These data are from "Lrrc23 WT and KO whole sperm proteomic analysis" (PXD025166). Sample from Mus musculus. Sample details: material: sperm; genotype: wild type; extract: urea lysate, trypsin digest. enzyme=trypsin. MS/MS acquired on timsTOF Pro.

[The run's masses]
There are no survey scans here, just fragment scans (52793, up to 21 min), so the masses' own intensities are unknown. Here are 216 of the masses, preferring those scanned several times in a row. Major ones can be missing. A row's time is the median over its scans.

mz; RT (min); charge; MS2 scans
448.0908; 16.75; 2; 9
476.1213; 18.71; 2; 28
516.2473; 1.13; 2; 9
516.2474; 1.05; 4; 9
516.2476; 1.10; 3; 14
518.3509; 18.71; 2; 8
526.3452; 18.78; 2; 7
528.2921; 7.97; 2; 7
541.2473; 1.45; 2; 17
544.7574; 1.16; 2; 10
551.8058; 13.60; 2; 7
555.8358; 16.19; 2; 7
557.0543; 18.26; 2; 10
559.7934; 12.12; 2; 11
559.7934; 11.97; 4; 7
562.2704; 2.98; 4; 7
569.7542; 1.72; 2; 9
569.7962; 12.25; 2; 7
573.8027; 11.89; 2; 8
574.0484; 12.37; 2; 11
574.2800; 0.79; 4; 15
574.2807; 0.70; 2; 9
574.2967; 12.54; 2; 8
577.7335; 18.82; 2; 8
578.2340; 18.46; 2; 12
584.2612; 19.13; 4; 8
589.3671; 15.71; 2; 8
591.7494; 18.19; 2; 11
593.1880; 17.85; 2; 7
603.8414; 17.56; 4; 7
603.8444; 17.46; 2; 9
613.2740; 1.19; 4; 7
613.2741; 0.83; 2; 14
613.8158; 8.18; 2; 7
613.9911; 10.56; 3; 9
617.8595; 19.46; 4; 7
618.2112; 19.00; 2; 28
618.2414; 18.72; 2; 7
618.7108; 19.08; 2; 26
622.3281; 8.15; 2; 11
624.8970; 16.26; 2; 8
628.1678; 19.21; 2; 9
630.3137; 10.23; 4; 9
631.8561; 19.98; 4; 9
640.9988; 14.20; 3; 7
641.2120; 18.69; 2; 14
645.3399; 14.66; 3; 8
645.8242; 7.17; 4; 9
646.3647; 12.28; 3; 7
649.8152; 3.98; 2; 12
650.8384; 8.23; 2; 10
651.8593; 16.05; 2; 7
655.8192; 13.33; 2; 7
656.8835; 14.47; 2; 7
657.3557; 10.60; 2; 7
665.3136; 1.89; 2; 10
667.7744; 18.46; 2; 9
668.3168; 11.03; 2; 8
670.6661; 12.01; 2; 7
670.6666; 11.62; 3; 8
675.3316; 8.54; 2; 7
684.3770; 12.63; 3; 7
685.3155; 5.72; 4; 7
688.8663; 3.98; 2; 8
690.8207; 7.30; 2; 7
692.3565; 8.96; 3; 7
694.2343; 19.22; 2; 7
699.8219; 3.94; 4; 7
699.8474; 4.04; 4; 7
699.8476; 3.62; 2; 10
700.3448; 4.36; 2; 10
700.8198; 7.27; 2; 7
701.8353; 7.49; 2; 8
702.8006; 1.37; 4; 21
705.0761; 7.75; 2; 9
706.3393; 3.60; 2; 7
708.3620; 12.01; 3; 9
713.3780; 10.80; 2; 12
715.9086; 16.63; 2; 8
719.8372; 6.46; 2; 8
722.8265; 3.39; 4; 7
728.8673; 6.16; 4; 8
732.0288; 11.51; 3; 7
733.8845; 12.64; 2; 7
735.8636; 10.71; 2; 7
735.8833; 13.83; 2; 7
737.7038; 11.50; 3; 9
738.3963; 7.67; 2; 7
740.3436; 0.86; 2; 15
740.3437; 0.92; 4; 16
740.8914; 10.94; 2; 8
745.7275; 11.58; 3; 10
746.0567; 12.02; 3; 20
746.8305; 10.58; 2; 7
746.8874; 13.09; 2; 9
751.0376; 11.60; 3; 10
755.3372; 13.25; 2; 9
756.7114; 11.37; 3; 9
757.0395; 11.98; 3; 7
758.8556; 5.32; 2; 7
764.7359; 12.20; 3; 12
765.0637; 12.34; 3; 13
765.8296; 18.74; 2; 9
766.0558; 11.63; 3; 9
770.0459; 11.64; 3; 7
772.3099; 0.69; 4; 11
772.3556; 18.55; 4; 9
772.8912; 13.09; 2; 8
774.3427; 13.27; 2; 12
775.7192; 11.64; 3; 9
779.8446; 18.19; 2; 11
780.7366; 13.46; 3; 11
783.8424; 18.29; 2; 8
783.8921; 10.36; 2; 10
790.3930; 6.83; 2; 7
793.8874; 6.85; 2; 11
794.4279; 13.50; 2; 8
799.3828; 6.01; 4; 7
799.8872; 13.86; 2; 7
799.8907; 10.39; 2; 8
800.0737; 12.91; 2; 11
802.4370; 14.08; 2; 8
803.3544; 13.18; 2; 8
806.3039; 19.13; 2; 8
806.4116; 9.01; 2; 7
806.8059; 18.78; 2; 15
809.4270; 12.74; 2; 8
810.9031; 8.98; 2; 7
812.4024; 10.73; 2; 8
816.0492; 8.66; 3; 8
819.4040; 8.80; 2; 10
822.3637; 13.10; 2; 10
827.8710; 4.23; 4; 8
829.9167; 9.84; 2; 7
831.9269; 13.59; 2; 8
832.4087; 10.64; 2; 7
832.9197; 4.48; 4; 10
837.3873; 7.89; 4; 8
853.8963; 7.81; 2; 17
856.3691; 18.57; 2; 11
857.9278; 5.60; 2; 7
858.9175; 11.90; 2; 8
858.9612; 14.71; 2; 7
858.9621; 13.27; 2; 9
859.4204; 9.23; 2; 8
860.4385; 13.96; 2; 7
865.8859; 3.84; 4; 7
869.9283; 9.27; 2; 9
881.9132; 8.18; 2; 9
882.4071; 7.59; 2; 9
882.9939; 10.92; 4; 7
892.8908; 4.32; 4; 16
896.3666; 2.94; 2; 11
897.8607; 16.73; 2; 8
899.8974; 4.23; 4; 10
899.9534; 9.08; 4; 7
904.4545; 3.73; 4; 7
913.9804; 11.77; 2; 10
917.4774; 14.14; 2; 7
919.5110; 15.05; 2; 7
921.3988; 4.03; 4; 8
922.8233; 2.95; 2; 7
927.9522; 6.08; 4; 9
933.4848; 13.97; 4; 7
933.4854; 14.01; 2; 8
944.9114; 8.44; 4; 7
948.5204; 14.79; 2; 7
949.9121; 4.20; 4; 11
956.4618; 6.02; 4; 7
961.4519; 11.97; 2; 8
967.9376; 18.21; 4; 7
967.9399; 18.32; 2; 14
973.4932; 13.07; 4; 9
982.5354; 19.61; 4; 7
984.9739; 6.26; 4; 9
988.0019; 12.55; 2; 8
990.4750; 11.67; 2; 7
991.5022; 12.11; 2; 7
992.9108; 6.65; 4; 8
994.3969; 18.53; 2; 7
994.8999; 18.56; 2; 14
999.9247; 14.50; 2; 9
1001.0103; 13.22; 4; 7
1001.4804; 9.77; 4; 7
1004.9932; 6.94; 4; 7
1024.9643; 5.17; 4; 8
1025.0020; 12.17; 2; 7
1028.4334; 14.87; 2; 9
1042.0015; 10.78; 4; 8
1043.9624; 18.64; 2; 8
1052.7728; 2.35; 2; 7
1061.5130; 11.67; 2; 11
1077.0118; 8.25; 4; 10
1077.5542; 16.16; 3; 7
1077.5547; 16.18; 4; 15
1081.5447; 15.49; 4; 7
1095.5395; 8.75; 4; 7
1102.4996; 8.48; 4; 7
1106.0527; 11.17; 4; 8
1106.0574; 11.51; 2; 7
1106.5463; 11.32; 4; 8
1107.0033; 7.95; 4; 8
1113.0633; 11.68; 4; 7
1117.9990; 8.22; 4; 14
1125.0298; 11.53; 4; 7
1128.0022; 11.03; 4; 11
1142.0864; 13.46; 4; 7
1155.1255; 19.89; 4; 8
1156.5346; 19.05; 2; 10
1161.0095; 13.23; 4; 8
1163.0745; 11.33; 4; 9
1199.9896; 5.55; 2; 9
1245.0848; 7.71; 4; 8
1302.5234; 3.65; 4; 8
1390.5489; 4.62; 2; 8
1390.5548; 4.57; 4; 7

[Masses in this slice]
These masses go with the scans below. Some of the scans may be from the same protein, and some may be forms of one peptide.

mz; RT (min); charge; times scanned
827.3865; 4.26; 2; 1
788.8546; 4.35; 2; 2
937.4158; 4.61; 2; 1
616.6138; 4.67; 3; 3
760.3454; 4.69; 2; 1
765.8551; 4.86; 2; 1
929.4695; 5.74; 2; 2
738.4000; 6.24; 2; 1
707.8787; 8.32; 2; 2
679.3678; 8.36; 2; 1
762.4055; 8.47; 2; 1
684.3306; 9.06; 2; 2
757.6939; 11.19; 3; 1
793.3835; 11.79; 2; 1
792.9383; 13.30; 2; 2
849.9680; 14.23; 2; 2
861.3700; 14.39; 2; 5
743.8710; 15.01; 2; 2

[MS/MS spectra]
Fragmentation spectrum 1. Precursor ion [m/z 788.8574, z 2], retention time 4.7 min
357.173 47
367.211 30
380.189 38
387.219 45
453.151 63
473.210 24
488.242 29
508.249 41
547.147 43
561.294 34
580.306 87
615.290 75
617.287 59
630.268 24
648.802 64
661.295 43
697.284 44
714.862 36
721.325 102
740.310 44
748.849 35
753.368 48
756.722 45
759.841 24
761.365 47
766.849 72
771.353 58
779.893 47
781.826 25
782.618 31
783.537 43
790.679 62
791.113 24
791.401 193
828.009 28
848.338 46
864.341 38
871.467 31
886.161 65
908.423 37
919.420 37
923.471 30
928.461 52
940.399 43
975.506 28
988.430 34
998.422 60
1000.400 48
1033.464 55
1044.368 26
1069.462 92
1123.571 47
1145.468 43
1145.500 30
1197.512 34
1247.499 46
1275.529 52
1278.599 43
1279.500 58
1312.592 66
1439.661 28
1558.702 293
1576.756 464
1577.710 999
Annotation:
561.294: y4
998.422: y7 +NC[Carbamidomethyl]Y
1069.462: y8 +A
1197.512: y9 +Q
1439.661: y11 +EL
380.189: b3 +HEL
508.249: b4 +Q
1145.468: b9
Top hit: HELQANC[Carbamidomethyl]YEE[Carbamidomethyl]VK
Match probability: 35%
From: Cofilin-1 (Cfl1, P18760), if the peptide is right

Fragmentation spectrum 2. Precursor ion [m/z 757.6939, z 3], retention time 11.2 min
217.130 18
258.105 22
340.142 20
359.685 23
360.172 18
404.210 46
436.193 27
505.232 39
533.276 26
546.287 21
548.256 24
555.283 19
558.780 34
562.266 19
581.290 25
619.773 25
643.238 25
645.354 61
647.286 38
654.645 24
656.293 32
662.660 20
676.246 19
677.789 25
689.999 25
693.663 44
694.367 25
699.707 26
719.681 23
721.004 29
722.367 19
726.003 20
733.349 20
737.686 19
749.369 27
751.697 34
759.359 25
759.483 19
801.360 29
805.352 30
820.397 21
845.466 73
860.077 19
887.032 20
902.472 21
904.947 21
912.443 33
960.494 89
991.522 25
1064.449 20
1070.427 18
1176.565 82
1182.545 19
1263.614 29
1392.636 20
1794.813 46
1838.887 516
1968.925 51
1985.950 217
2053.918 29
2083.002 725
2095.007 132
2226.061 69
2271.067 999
Annotation:
404.210: y4
645.354: y6 +LQ
845.466: y8 +SL
960.494: y9 +D
1176.565: y11 +SE
1263.614: y12 +S
1838.887: y18
1985.950: y19 +F
2083.002: y20 +P
548.256: b10 2+
1182.545: b11 +S
656.293: b12 2+ +E
2053.918: b19
1968.925: y19-NH3
647.286: b12-H2O 2+
805.352: b15-NH3 2+
751.697: precursor-H2O 3+
2271.067: precursor
Top hit: [Carbamidomethyl]-MPFPVNHGASSEDSLLQDAAK
Match probability: 80%
From: Ubiquitin carboxyl-terminal hydrolase isozyme L1 (Uchl1, Q9R0P9), if the peptide is right

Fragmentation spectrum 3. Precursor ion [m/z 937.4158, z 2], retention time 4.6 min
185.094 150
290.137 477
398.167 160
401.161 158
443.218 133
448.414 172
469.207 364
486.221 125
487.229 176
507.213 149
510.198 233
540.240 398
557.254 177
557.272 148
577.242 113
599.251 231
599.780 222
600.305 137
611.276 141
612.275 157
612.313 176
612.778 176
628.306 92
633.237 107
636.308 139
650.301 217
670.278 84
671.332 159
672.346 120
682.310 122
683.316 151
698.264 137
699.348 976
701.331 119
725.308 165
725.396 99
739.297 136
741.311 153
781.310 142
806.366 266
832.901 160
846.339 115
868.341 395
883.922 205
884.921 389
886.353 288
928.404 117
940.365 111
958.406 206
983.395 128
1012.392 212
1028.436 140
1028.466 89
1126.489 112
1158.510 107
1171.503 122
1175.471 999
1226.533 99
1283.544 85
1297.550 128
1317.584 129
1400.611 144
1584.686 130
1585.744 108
Annotation: none made
Top hit: not identified

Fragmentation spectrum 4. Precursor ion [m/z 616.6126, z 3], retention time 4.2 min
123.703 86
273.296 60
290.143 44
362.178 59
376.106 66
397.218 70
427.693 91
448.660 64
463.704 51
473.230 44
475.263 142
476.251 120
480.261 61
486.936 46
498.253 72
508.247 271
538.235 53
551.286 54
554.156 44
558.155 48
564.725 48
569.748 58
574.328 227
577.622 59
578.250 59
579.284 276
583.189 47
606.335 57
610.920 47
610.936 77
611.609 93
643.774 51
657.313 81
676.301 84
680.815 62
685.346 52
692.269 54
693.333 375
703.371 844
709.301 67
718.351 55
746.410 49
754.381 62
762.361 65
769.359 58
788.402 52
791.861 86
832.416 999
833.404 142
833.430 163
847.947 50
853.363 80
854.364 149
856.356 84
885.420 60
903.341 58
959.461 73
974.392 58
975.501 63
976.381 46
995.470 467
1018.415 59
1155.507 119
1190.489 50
Annotation:
290.143: y2 +DR
475.263: y3 +K[Carbamidomethyl]
574.328: y4 +V
703.371: y5 +E
832.416: y6 +E
995.470: y7 +Y
498.253: y7 2+
1155.507: y8 +C[Carbamidomethyl]
578.250: y8 2+
508.247: b4
579.284: b5 +A
693.333: b6 +N
853.363: b7 +C[Carbamidomethyl]
569.748: y8-NH3 2+
362.178: b3-H2O
676.301: b6-NH3
564.725: b9-NH3 2+
610.936: precursor-NH3 3+
Top hit: HELQANC[Carbamidomethyl]YEEVK[Carbamidomethyl]DR
Match probability: 60%
Other possibilities: HELQANC[Carbamidomethyl]YEEVKD[Carbamidomethyl]R 10%
The fragments leave the site open.
From: Cofilin-1 (Cfl1, P18760), if the peptide is right

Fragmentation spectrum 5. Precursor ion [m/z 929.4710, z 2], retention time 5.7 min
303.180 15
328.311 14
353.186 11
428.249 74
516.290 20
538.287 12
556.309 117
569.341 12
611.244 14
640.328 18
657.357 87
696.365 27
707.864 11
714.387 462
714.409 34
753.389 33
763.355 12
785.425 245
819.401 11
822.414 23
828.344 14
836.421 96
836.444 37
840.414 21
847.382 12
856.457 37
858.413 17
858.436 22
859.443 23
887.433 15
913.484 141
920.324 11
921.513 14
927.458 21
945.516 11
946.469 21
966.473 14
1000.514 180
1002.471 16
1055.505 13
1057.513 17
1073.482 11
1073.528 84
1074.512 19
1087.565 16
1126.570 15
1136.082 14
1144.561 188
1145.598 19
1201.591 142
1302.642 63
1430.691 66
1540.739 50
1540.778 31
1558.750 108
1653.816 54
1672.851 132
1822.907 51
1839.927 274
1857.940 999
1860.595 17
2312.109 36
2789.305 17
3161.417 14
Annotation:
303.180: y2 +QR
516.290: y4 +NV
785.425: y7 +APT
856.457: y8 +A
913.484: y9 +G
1000.514: y10 +S
1087.565: y11 +S
1201.591: y13 +GG
1302.642: y14 +T
1430.691: y15 +Q
1558.750: y16 +Q
836.421: y17 2+ +L
428.249: b4
556.309: b5 +Q
657.357: b6 +T
714.387: b7 +G
858.436: b9 +GS
1002.471: b11 +SG
1073.528: b12 +A
1144.561: b13 +A
1540.739: y16-H2O
1653.816: y17-H2O
640.328: b6-NH3
696.365: b7-H2O
753.389: b8-H2O
840.414: b9-H2O
927.458: b10-H2O
1055.505: b12-H2O
1857.940: precursor
859.443: b9 M+1
Top hit: SVLQQTGGSSGAAPTNVQR
Match probability: 99%
From: Aminoacyl tRNA synthase complex-interacting multifunctional protein 2 (Aimp2, Q8R010)

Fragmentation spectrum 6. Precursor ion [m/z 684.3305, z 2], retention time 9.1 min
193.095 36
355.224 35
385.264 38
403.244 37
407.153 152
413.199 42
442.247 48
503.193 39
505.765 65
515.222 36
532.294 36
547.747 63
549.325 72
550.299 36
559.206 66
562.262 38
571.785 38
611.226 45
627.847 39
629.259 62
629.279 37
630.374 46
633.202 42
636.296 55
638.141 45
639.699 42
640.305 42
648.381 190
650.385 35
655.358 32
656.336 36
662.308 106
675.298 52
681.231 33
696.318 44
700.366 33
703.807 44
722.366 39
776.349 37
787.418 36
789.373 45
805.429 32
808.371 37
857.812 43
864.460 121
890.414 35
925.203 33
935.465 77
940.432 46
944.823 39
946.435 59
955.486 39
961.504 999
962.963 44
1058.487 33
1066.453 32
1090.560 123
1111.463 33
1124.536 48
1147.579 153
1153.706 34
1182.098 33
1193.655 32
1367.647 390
Annotation:
648.381: y5
864.460: y7 +SE
961.504: y8 +P
1090.560: y9 +E
1147.579: y10 +G
407.153: b3 +[Carbamidomethyl]-YGE
532.294: y4-NH3
193.095: a1
Top hit: [Carbamidomethyl]-YGEPSEVFINR
Match probability: 40%
From: Paraspeckle component 1 (Pspc1, Q8R326), if the peptide is right

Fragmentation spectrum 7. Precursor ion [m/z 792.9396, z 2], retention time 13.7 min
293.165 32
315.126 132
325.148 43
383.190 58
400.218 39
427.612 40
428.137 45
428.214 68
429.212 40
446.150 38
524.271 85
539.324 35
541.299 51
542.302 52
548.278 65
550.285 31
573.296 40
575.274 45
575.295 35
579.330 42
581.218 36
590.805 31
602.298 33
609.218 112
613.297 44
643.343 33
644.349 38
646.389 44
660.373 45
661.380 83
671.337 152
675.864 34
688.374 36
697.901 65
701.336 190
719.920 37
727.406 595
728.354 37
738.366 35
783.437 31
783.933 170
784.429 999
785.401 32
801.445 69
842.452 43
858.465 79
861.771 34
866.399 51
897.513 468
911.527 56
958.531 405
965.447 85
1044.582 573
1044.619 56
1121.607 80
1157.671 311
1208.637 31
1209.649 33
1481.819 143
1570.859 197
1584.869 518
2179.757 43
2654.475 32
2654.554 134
Annotation:
727.406: y7
784.429: y8 +G
897.513: y9 +I
1044.582: y10 +F
1157.671: y11 +I
579.330: y11 2+
315.126: b3 +QEG
428.214: b4 +I
541.299: b5 +I
688.374: b6 +F
801.445: b7 +I
858.465: b8 +G
719.920: y14-H2O 2+
524.271: b5-NH3
671.337: b6-NH3
783.437: b7-H2O
1121.607: b11-H2O
1208.637: b12-H2O
400.218: a4
660.373: a6
783.933: precursor-H2O 2+
1584.869: precursor
1209.649: b12-H2O M+1
Top hit: QEGIIFIGPPSSAIR
Match probability: 90%
From: Methylcrotonoyl-CoA carboxylase subunit alpha, mitochondrial (Mccc1, Q99MR8)

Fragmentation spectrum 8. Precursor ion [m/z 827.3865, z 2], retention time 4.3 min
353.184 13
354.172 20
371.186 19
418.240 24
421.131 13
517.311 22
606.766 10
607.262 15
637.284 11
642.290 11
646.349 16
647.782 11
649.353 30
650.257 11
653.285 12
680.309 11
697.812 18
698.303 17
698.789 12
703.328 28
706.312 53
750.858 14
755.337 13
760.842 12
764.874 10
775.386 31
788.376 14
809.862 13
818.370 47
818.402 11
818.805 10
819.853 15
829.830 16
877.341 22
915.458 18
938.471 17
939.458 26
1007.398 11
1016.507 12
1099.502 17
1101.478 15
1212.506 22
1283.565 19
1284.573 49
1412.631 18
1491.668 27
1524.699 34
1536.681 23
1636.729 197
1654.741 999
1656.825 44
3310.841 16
Annotation:
418.240: y3 +KDR
517.311: y4 +V
646.349: y5 +E
775.386: y6 +E
1212.506: y9 +NC[Carbamidomethyl]Y
606.766: y9 2+
1283.565: y10 +A
642.290: y10 2+
706.312: y11 2+ +Q
1524.699: y12 +L
371.186: b3 +ELQ
697.812: y11-NH3 2+
353.184: b3-H2O
818.370: precursor-H2O 2+
607.262: y9 2+ M+1
Top hit: ELQANC[Carbamidomethyl]YEEVKDR
Match probability: 90%
From: Cofilin-1 (Cfl1, P18760)

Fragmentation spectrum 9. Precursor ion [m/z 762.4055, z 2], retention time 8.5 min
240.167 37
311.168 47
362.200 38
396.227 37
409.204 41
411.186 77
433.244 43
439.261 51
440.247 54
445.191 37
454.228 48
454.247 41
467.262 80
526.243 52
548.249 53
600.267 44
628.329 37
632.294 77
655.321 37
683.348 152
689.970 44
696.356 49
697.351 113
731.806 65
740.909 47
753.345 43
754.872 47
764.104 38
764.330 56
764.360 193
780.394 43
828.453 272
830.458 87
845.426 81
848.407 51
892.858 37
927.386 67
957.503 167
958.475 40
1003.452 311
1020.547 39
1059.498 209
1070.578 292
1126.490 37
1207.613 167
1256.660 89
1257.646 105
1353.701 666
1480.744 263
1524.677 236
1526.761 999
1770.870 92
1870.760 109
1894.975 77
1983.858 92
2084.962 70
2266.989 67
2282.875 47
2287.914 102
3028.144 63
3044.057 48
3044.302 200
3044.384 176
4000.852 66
Annotation:
362.200: y3 +QSK
433.244: y4 +A
828.453: y8
957.503: y9 +E
1070.578: y10 +L
1256.660: y12 +GE
1353.701: y13 +P
454.228: b4
696.356: b6 +LE
1020.547: b9 +PVQ
240.167: a2
396.227: PVQA internal
467.262: PVQAA internal
Top hit: [Carbamidomethyl]-LPGELEPVQAAQSK
Match probability: 90%
From: Eukaryotic translation initiation factor 3 subunit G (Eif3g, Q9Z1D1)

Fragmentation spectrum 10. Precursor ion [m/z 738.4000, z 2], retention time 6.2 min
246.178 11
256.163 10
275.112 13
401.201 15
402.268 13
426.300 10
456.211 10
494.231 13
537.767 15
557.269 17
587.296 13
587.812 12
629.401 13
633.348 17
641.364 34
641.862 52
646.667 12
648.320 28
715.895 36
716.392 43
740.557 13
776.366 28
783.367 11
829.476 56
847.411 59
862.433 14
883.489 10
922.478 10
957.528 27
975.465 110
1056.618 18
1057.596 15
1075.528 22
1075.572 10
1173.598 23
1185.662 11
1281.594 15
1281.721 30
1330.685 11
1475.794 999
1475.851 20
Annotation:
246.178: y2 +VK
402.268: y4 +VG
629.401: y6 +QV
829.476: y8 +EA
957.528: y9 +Q
1056.618: y10 +V
1281.721: y12 +PQ
641.364: y12 2+
776.366: b6
847.411: b7 +A
975.465: b8 +Q
537.767: b9 2+ +V
1173.598: b10 +V
587.296: b10 2+
1475.794: precursor
256.163: VVG internal
641.862: y12 2+ M+1
Top hit: [Carbamidomethyl]-HPQVQEAQVVGVK
Match probability: 70%
Other possibilities: H[Carbamidomethyl]PQVQEAQVVGVK 15%
The fragments leave the site open.
From: Medium-chain acyl-CoA ligase ACSF2, mitochondrial (Acsf2, Q8VCW8)

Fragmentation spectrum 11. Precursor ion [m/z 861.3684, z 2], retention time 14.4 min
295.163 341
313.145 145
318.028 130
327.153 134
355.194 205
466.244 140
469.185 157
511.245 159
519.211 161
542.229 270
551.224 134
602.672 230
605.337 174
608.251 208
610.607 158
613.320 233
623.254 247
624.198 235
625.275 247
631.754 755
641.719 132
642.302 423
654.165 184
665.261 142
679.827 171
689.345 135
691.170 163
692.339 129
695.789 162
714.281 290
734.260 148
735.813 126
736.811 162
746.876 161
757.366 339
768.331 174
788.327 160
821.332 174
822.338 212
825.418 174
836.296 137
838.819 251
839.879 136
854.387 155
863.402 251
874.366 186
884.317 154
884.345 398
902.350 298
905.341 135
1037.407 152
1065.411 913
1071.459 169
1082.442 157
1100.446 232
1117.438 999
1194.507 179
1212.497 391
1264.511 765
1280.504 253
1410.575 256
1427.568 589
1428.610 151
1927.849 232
Annotation:
295.163: y2 +LY
692.339: y5 +SYF
313.145: b3 +NTP
511.245: b5 +PT
642.302: b6 +M
1117.438: b11
1280.504: b12 +Y
1427.568: b13 +F
625.275: b6-NH3
1410.575: b13-NH3
Top hit: NTPPTMDTDGSYFLY
Match probability: 99%

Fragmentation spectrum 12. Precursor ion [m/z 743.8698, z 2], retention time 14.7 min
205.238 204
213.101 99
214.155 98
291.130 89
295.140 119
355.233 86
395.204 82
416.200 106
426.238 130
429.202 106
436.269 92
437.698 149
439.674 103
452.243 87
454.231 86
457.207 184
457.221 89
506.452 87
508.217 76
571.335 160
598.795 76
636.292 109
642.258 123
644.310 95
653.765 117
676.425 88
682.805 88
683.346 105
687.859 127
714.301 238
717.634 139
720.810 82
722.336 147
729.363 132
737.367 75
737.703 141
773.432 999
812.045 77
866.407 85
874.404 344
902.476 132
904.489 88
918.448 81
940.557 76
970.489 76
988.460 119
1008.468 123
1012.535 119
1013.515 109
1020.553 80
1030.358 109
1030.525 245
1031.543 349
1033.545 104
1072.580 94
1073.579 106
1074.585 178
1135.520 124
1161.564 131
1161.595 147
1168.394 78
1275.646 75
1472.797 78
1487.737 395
Annotation:
773.432: y6
902.476: y7 +E
1030.525: y8 +Q
1161.564: y9 +M
457.207: b4
714.301: b6 +QE
1012.535: y8-H2O
1013.515: y8-NH3
Top hit: DPLMQEPPVWFK
Match probability: 90%
From: Sigma intracellular receptor 2 (Tmem97, Q8VD00)

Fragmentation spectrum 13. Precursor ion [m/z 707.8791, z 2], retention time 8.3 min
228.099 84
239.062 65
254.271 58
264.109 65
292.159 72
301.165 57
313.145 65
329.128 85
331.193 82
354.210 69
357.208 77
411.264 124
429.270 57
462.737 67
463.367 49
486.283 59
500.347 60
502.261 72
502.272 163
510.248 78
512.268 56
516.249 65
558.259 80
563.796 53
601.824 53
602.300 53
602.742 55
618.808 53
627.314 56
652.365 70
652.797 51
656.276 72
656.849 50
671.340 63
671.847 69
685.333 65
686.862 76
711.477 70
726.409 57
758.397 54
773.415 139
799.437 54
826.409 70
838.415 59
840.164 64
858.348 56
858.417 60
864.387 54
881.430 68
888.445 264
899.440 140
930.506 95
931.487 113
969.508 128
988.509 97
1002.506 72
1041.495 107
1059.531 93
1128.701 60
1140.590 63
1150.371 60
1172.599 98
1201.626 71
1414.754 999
Annotation:
1059.531: y9
1172.599: y10 +L
1140.590: b10
1414.754: precursor
Top hit: NKLE[Carbamidomethyl]GLEDALQK
Match probability: 10%
Other possibilities: NKLEGLE[Carbamidomethyl]DALQK 10%; NKLEGLED[Carbamidomethyl]ALQK 10%
The fragments leave the site open.
From: Keratin, type II cytoskeletal 6A (KRT6A, P02538, Homo sapiens) (or a close relative), a common contaminant, if the peptide is right

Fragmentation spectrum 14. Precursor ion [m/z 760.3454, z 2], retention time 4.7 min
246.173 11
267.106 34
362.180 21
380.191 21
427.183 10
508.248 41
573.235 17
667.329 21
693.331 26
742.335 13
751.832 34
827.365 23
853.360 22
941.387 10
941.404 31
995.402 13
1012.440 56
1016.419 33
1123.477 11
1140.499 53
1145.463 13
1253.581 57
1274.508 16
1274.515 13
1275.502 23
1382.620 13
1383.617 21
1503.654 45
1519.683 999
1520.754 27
Annotation:
667.329: y5
827.365: y6 +C[Carbamidomethyl]
941.404: y7 +N
1012.440: y8 +A
1140.499: y9 +Q
1253.581: y10 +L
1382.620: y11 +E
267.106: b2 +HE
380.191: b3 +L
508.248: b4 +Q
693.331: b6 +AN
853.360: b7 +C[Carbamidomethyl]
427.183: b7 2+
1016.419: b8 +Y
1145.463: b9 +E
573.235: b9 2+
1274.508: b10 +E
995.402: y8-NH3
1123.477: y9-NH3
362.180: b3-H2O
751.832: precursor-NH3 2+
1519.683: precursor
1275.502: b10 M+1
Top hit: HELQANC[Carbamidomethyl]YEEVK
Match probability: 99%
From: Cofilin-1 (Cfl1, P18760)

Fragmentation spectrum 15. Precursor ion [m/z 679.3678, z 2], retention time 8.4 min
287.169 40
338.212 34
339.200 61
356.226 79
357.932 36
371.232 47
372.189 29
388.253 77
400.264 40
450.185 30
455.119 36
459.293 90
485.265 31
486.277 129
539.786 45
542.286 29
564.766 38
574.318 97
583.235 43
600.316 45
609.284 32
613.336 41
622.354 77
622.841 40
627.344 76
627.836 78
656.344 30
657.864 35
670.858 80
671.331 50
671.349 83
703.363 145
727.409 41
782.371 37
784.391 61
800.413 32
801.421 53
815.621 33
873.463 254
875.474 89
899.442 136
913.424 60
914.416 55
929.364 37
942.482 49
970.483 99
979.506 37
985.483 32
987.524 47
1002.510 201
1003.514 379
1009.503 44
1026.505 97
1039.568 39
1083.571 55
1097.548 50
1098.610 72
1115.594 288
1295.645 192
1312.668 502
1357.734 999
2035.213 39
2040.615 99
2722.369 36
Annotation:
388.253: y3 +LQK
459.293: y4 +A
574.318: y5 +D
703.363: y6 +E
873.463: y8 +GL
1002.510: y9 +E
1115.594: y10 +L
622.354: y11 2+ +K
356.226: b3 +NKL
485.265: b4 +E
542.286: b5 +G
899.442: b8 +LED
970.483: b9 +A
1083.571: b10 +L
371.232: y3-NH3
985.483: y9-NH3
613.336: y11-H2O 2+
339.200: b3-NH3
942.482: a9
670.858: precursor-NH3 2+
1357.734: precursor
Top hit: NKLEGLEDALQK
Match probability: 99%
From: Keratin, type II cytoskeletal 6A (KRT6A, P02538, Homo sapiens) (or a close relative), a common contaminant

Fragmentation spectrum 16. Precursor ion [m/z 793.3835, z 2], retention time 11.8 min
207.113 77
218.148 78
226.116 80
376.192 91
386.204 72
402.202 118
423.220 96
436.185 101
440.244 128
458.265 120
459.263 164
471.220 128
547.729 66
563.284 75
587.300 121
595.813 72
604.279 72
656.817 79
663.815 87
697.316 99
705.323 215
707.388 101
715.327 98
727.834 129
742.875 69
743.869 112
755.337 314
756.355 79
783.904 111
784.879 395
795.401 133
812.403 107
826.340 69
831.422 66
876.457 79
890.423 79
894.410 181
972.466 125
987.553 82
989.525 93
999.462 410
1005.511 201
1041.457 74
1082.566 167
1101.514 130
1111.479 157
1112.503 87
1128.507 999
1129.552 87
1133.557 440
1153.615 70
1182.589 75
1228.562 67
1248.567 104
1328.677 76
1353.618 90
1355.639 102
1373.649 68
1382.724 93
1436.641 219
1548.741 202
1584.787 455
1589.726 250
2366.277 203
Annotation:
458.265: y4
587.300: y5 +E
831.422: y7 +PF
436.185: b4
755.337: b6 +YR
999.462: b8 +PF
1128.507: b9 +E
1353.618: b11 +PQ
727.834: b12 2+ +T
440.244: y4-H2O
1133.557: y9-NH3
1111.479: b9-NH3
604.279: b10-H2O 2+
1436.641: b12-H2O
207.113: a2
784.879: precursor-NH3 2+
226.116: PQ internal
471.220: PFEP internal
Top hit: SFSNYRPFEPQTL
Match probability: 99%
From: Selenide, water dikinase 2 (Sephs2, P97364)

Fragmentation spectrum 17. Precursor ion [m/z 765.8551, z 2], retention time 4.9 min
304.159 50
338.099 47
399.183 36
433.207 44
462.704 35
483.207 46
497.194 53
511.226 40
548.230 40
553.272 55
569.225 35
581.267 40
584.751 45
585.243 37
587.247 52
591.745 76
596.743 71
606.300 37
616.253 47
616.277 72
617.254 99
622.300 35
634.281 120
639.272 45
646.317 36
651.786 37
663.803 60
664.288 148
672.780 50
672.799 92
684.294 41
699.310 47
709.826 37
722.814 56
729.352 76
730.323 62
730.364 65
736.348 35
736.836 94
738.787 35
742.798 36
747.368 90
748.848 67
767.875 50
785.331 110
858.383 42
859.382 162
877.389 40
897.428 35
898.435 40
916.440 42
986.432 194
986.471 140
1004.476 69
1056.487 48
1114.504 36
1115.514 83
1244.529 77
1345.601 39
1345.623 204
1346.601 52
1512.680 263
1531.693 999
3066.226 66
Annotation:
304.159: y2 +ER
433.207: y3 +E
634.281: y5 +SN
747.368: y6 +L
1004.476: y9 +GAE
672.799: y12 2+ +T[Dehydrated]EQ
399.183: b4
897.428: b9
616.277: y5-H2O
617.254: y5-NH3
729.352: y6-H2O
730.323: y6-NH3
858.383: y7-H2O
859.382: y7-NH3
986.471: y9-H2O
1114.504: y10-H2O
1115.514: y10-NH3
1244.529: y11-NH3
663.803: y12-H2O 2+
664.288: y12-NH3 2+
Top hit: SVT[Dehydrated]EQGAELSNEER
Match probability: 60%
Other possibilities: S[Dehydrated]VTEQGAELSNEER 15%; SVTE[Dehydrated]QGAELSNEER 10%
The fragments leave the site open.
From: 14-3-3 protein zeta/delta (Ywhaz, P63101)

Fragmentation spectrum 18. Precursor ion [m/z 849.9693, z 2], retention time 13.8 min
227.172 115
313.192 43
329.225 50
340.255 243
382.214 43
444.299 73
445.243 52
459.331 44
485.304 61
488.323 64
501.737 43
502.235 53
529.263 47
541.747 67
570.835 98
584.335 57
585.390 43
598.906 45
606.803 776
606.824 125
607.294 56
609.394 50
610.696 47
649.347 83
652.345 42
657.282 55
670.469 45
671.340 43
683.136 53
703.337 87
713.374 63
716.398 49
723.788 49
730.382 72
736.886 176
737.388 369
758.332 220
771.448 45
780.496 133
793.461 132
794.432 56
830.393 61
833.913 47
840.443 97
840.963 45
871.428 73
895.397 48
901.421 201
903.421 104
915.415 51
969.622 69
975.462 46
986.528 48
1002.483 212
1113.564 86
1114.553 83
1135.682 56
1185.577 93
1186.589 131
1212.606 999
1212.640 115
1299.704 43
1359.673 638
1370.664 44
Annotation:
830.393: y6
901.421: y7 +A
1002.483: y8 +T
501.737: y8 2+
1212.606: y10 +PL
606.803: y10 2+
1359.673: y11 +F
736.886: y12 2+ +L
227.172: b2 +LL
340.255: b3 +L
671.340: y11-H2O 2+
780.496: b7-H2O
840.963: precursor-H2O 2+
502.235: y8 2+ M+1
Top hit: LLLFPLTAQHENFR
Match probability: 90%
From: Ubiquitin carboxyl-terminal hydrolase isozyme L1 (Uchl1, Q9R0P9)

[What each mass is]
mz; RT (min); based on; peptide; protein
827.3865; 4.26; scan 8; ELQANC[Carbamidomethyl]YEEVKDR; Cfl1
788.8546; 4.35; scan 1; HELQANC[Carbamidomethyl]YEE[Carbamidomethyl]VK (only a guess); Cfl1, if the peptide is right
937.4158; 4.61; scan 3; not assigned; -
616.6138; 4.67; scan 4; HELQANC[Carbamidomethyl]YEEVK[Carbamidomethyl]DR (uncertain); Cfl1, if the peptide is right
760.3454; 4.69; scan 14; HELQANC[Carbamidomethyl]YEEVK; Cfl1
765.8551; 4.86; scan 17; SVT[Dehydrated]EQGAELSNEER (site uncertain); Ywhaz
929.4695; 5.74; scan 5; SVLQQTGGSSGAAPTNVQR; Aimp2
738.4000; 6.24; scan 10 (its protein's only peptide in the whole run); [Carbamidomethyl]-HPQVQEAQVVGVK (site uncertain); Acsf2 (rests on one peptide)
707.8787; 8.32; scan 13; NKLE[Carbamidomethyl]GLEDALQK (only a guess); KRT6A of Homo sapiens (or a close relative), a contaminant, if the peptide is right
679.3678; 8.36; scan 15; NKLEGLEDALQK; KRT6A of Homo sapiens (or a close relative), a contaminant
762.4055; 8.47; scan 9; [Carbamidomethyl]-LPGELEPVQAAQSK; Eif3g
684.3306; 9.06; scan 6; [Carbamidomethyl]-YGEPSEVFINR (only a guess); Pspc1, if the peptide is right
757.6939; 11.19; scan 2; [Carbamidomethyl]-MPFPVNHGASSEDSLLQDAAK (uncertain); Uchl1, if the peptide is right
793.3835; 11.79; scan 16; SFSNYRPFEPQTL; Sephs2
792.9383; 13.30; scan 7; QEGIIFIGPPSSAIR; Mccc1
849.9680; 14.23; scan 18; LLLFPLTAQHENFR; Uchl1
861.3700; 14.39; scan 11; NTPPTMDTDGSYFLY; -
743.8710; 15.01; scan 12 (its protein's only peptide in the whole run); DPLMQEPPVWFK; Tmem97 (rests on one peptide)

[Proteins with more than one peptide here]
- Scans 8 and 14: 2 peptides of Cofilin-1 (Cfl1, P18760). These scans cover residues 133-146 of its 166 residues. Scans 1 and 4 may belong here too.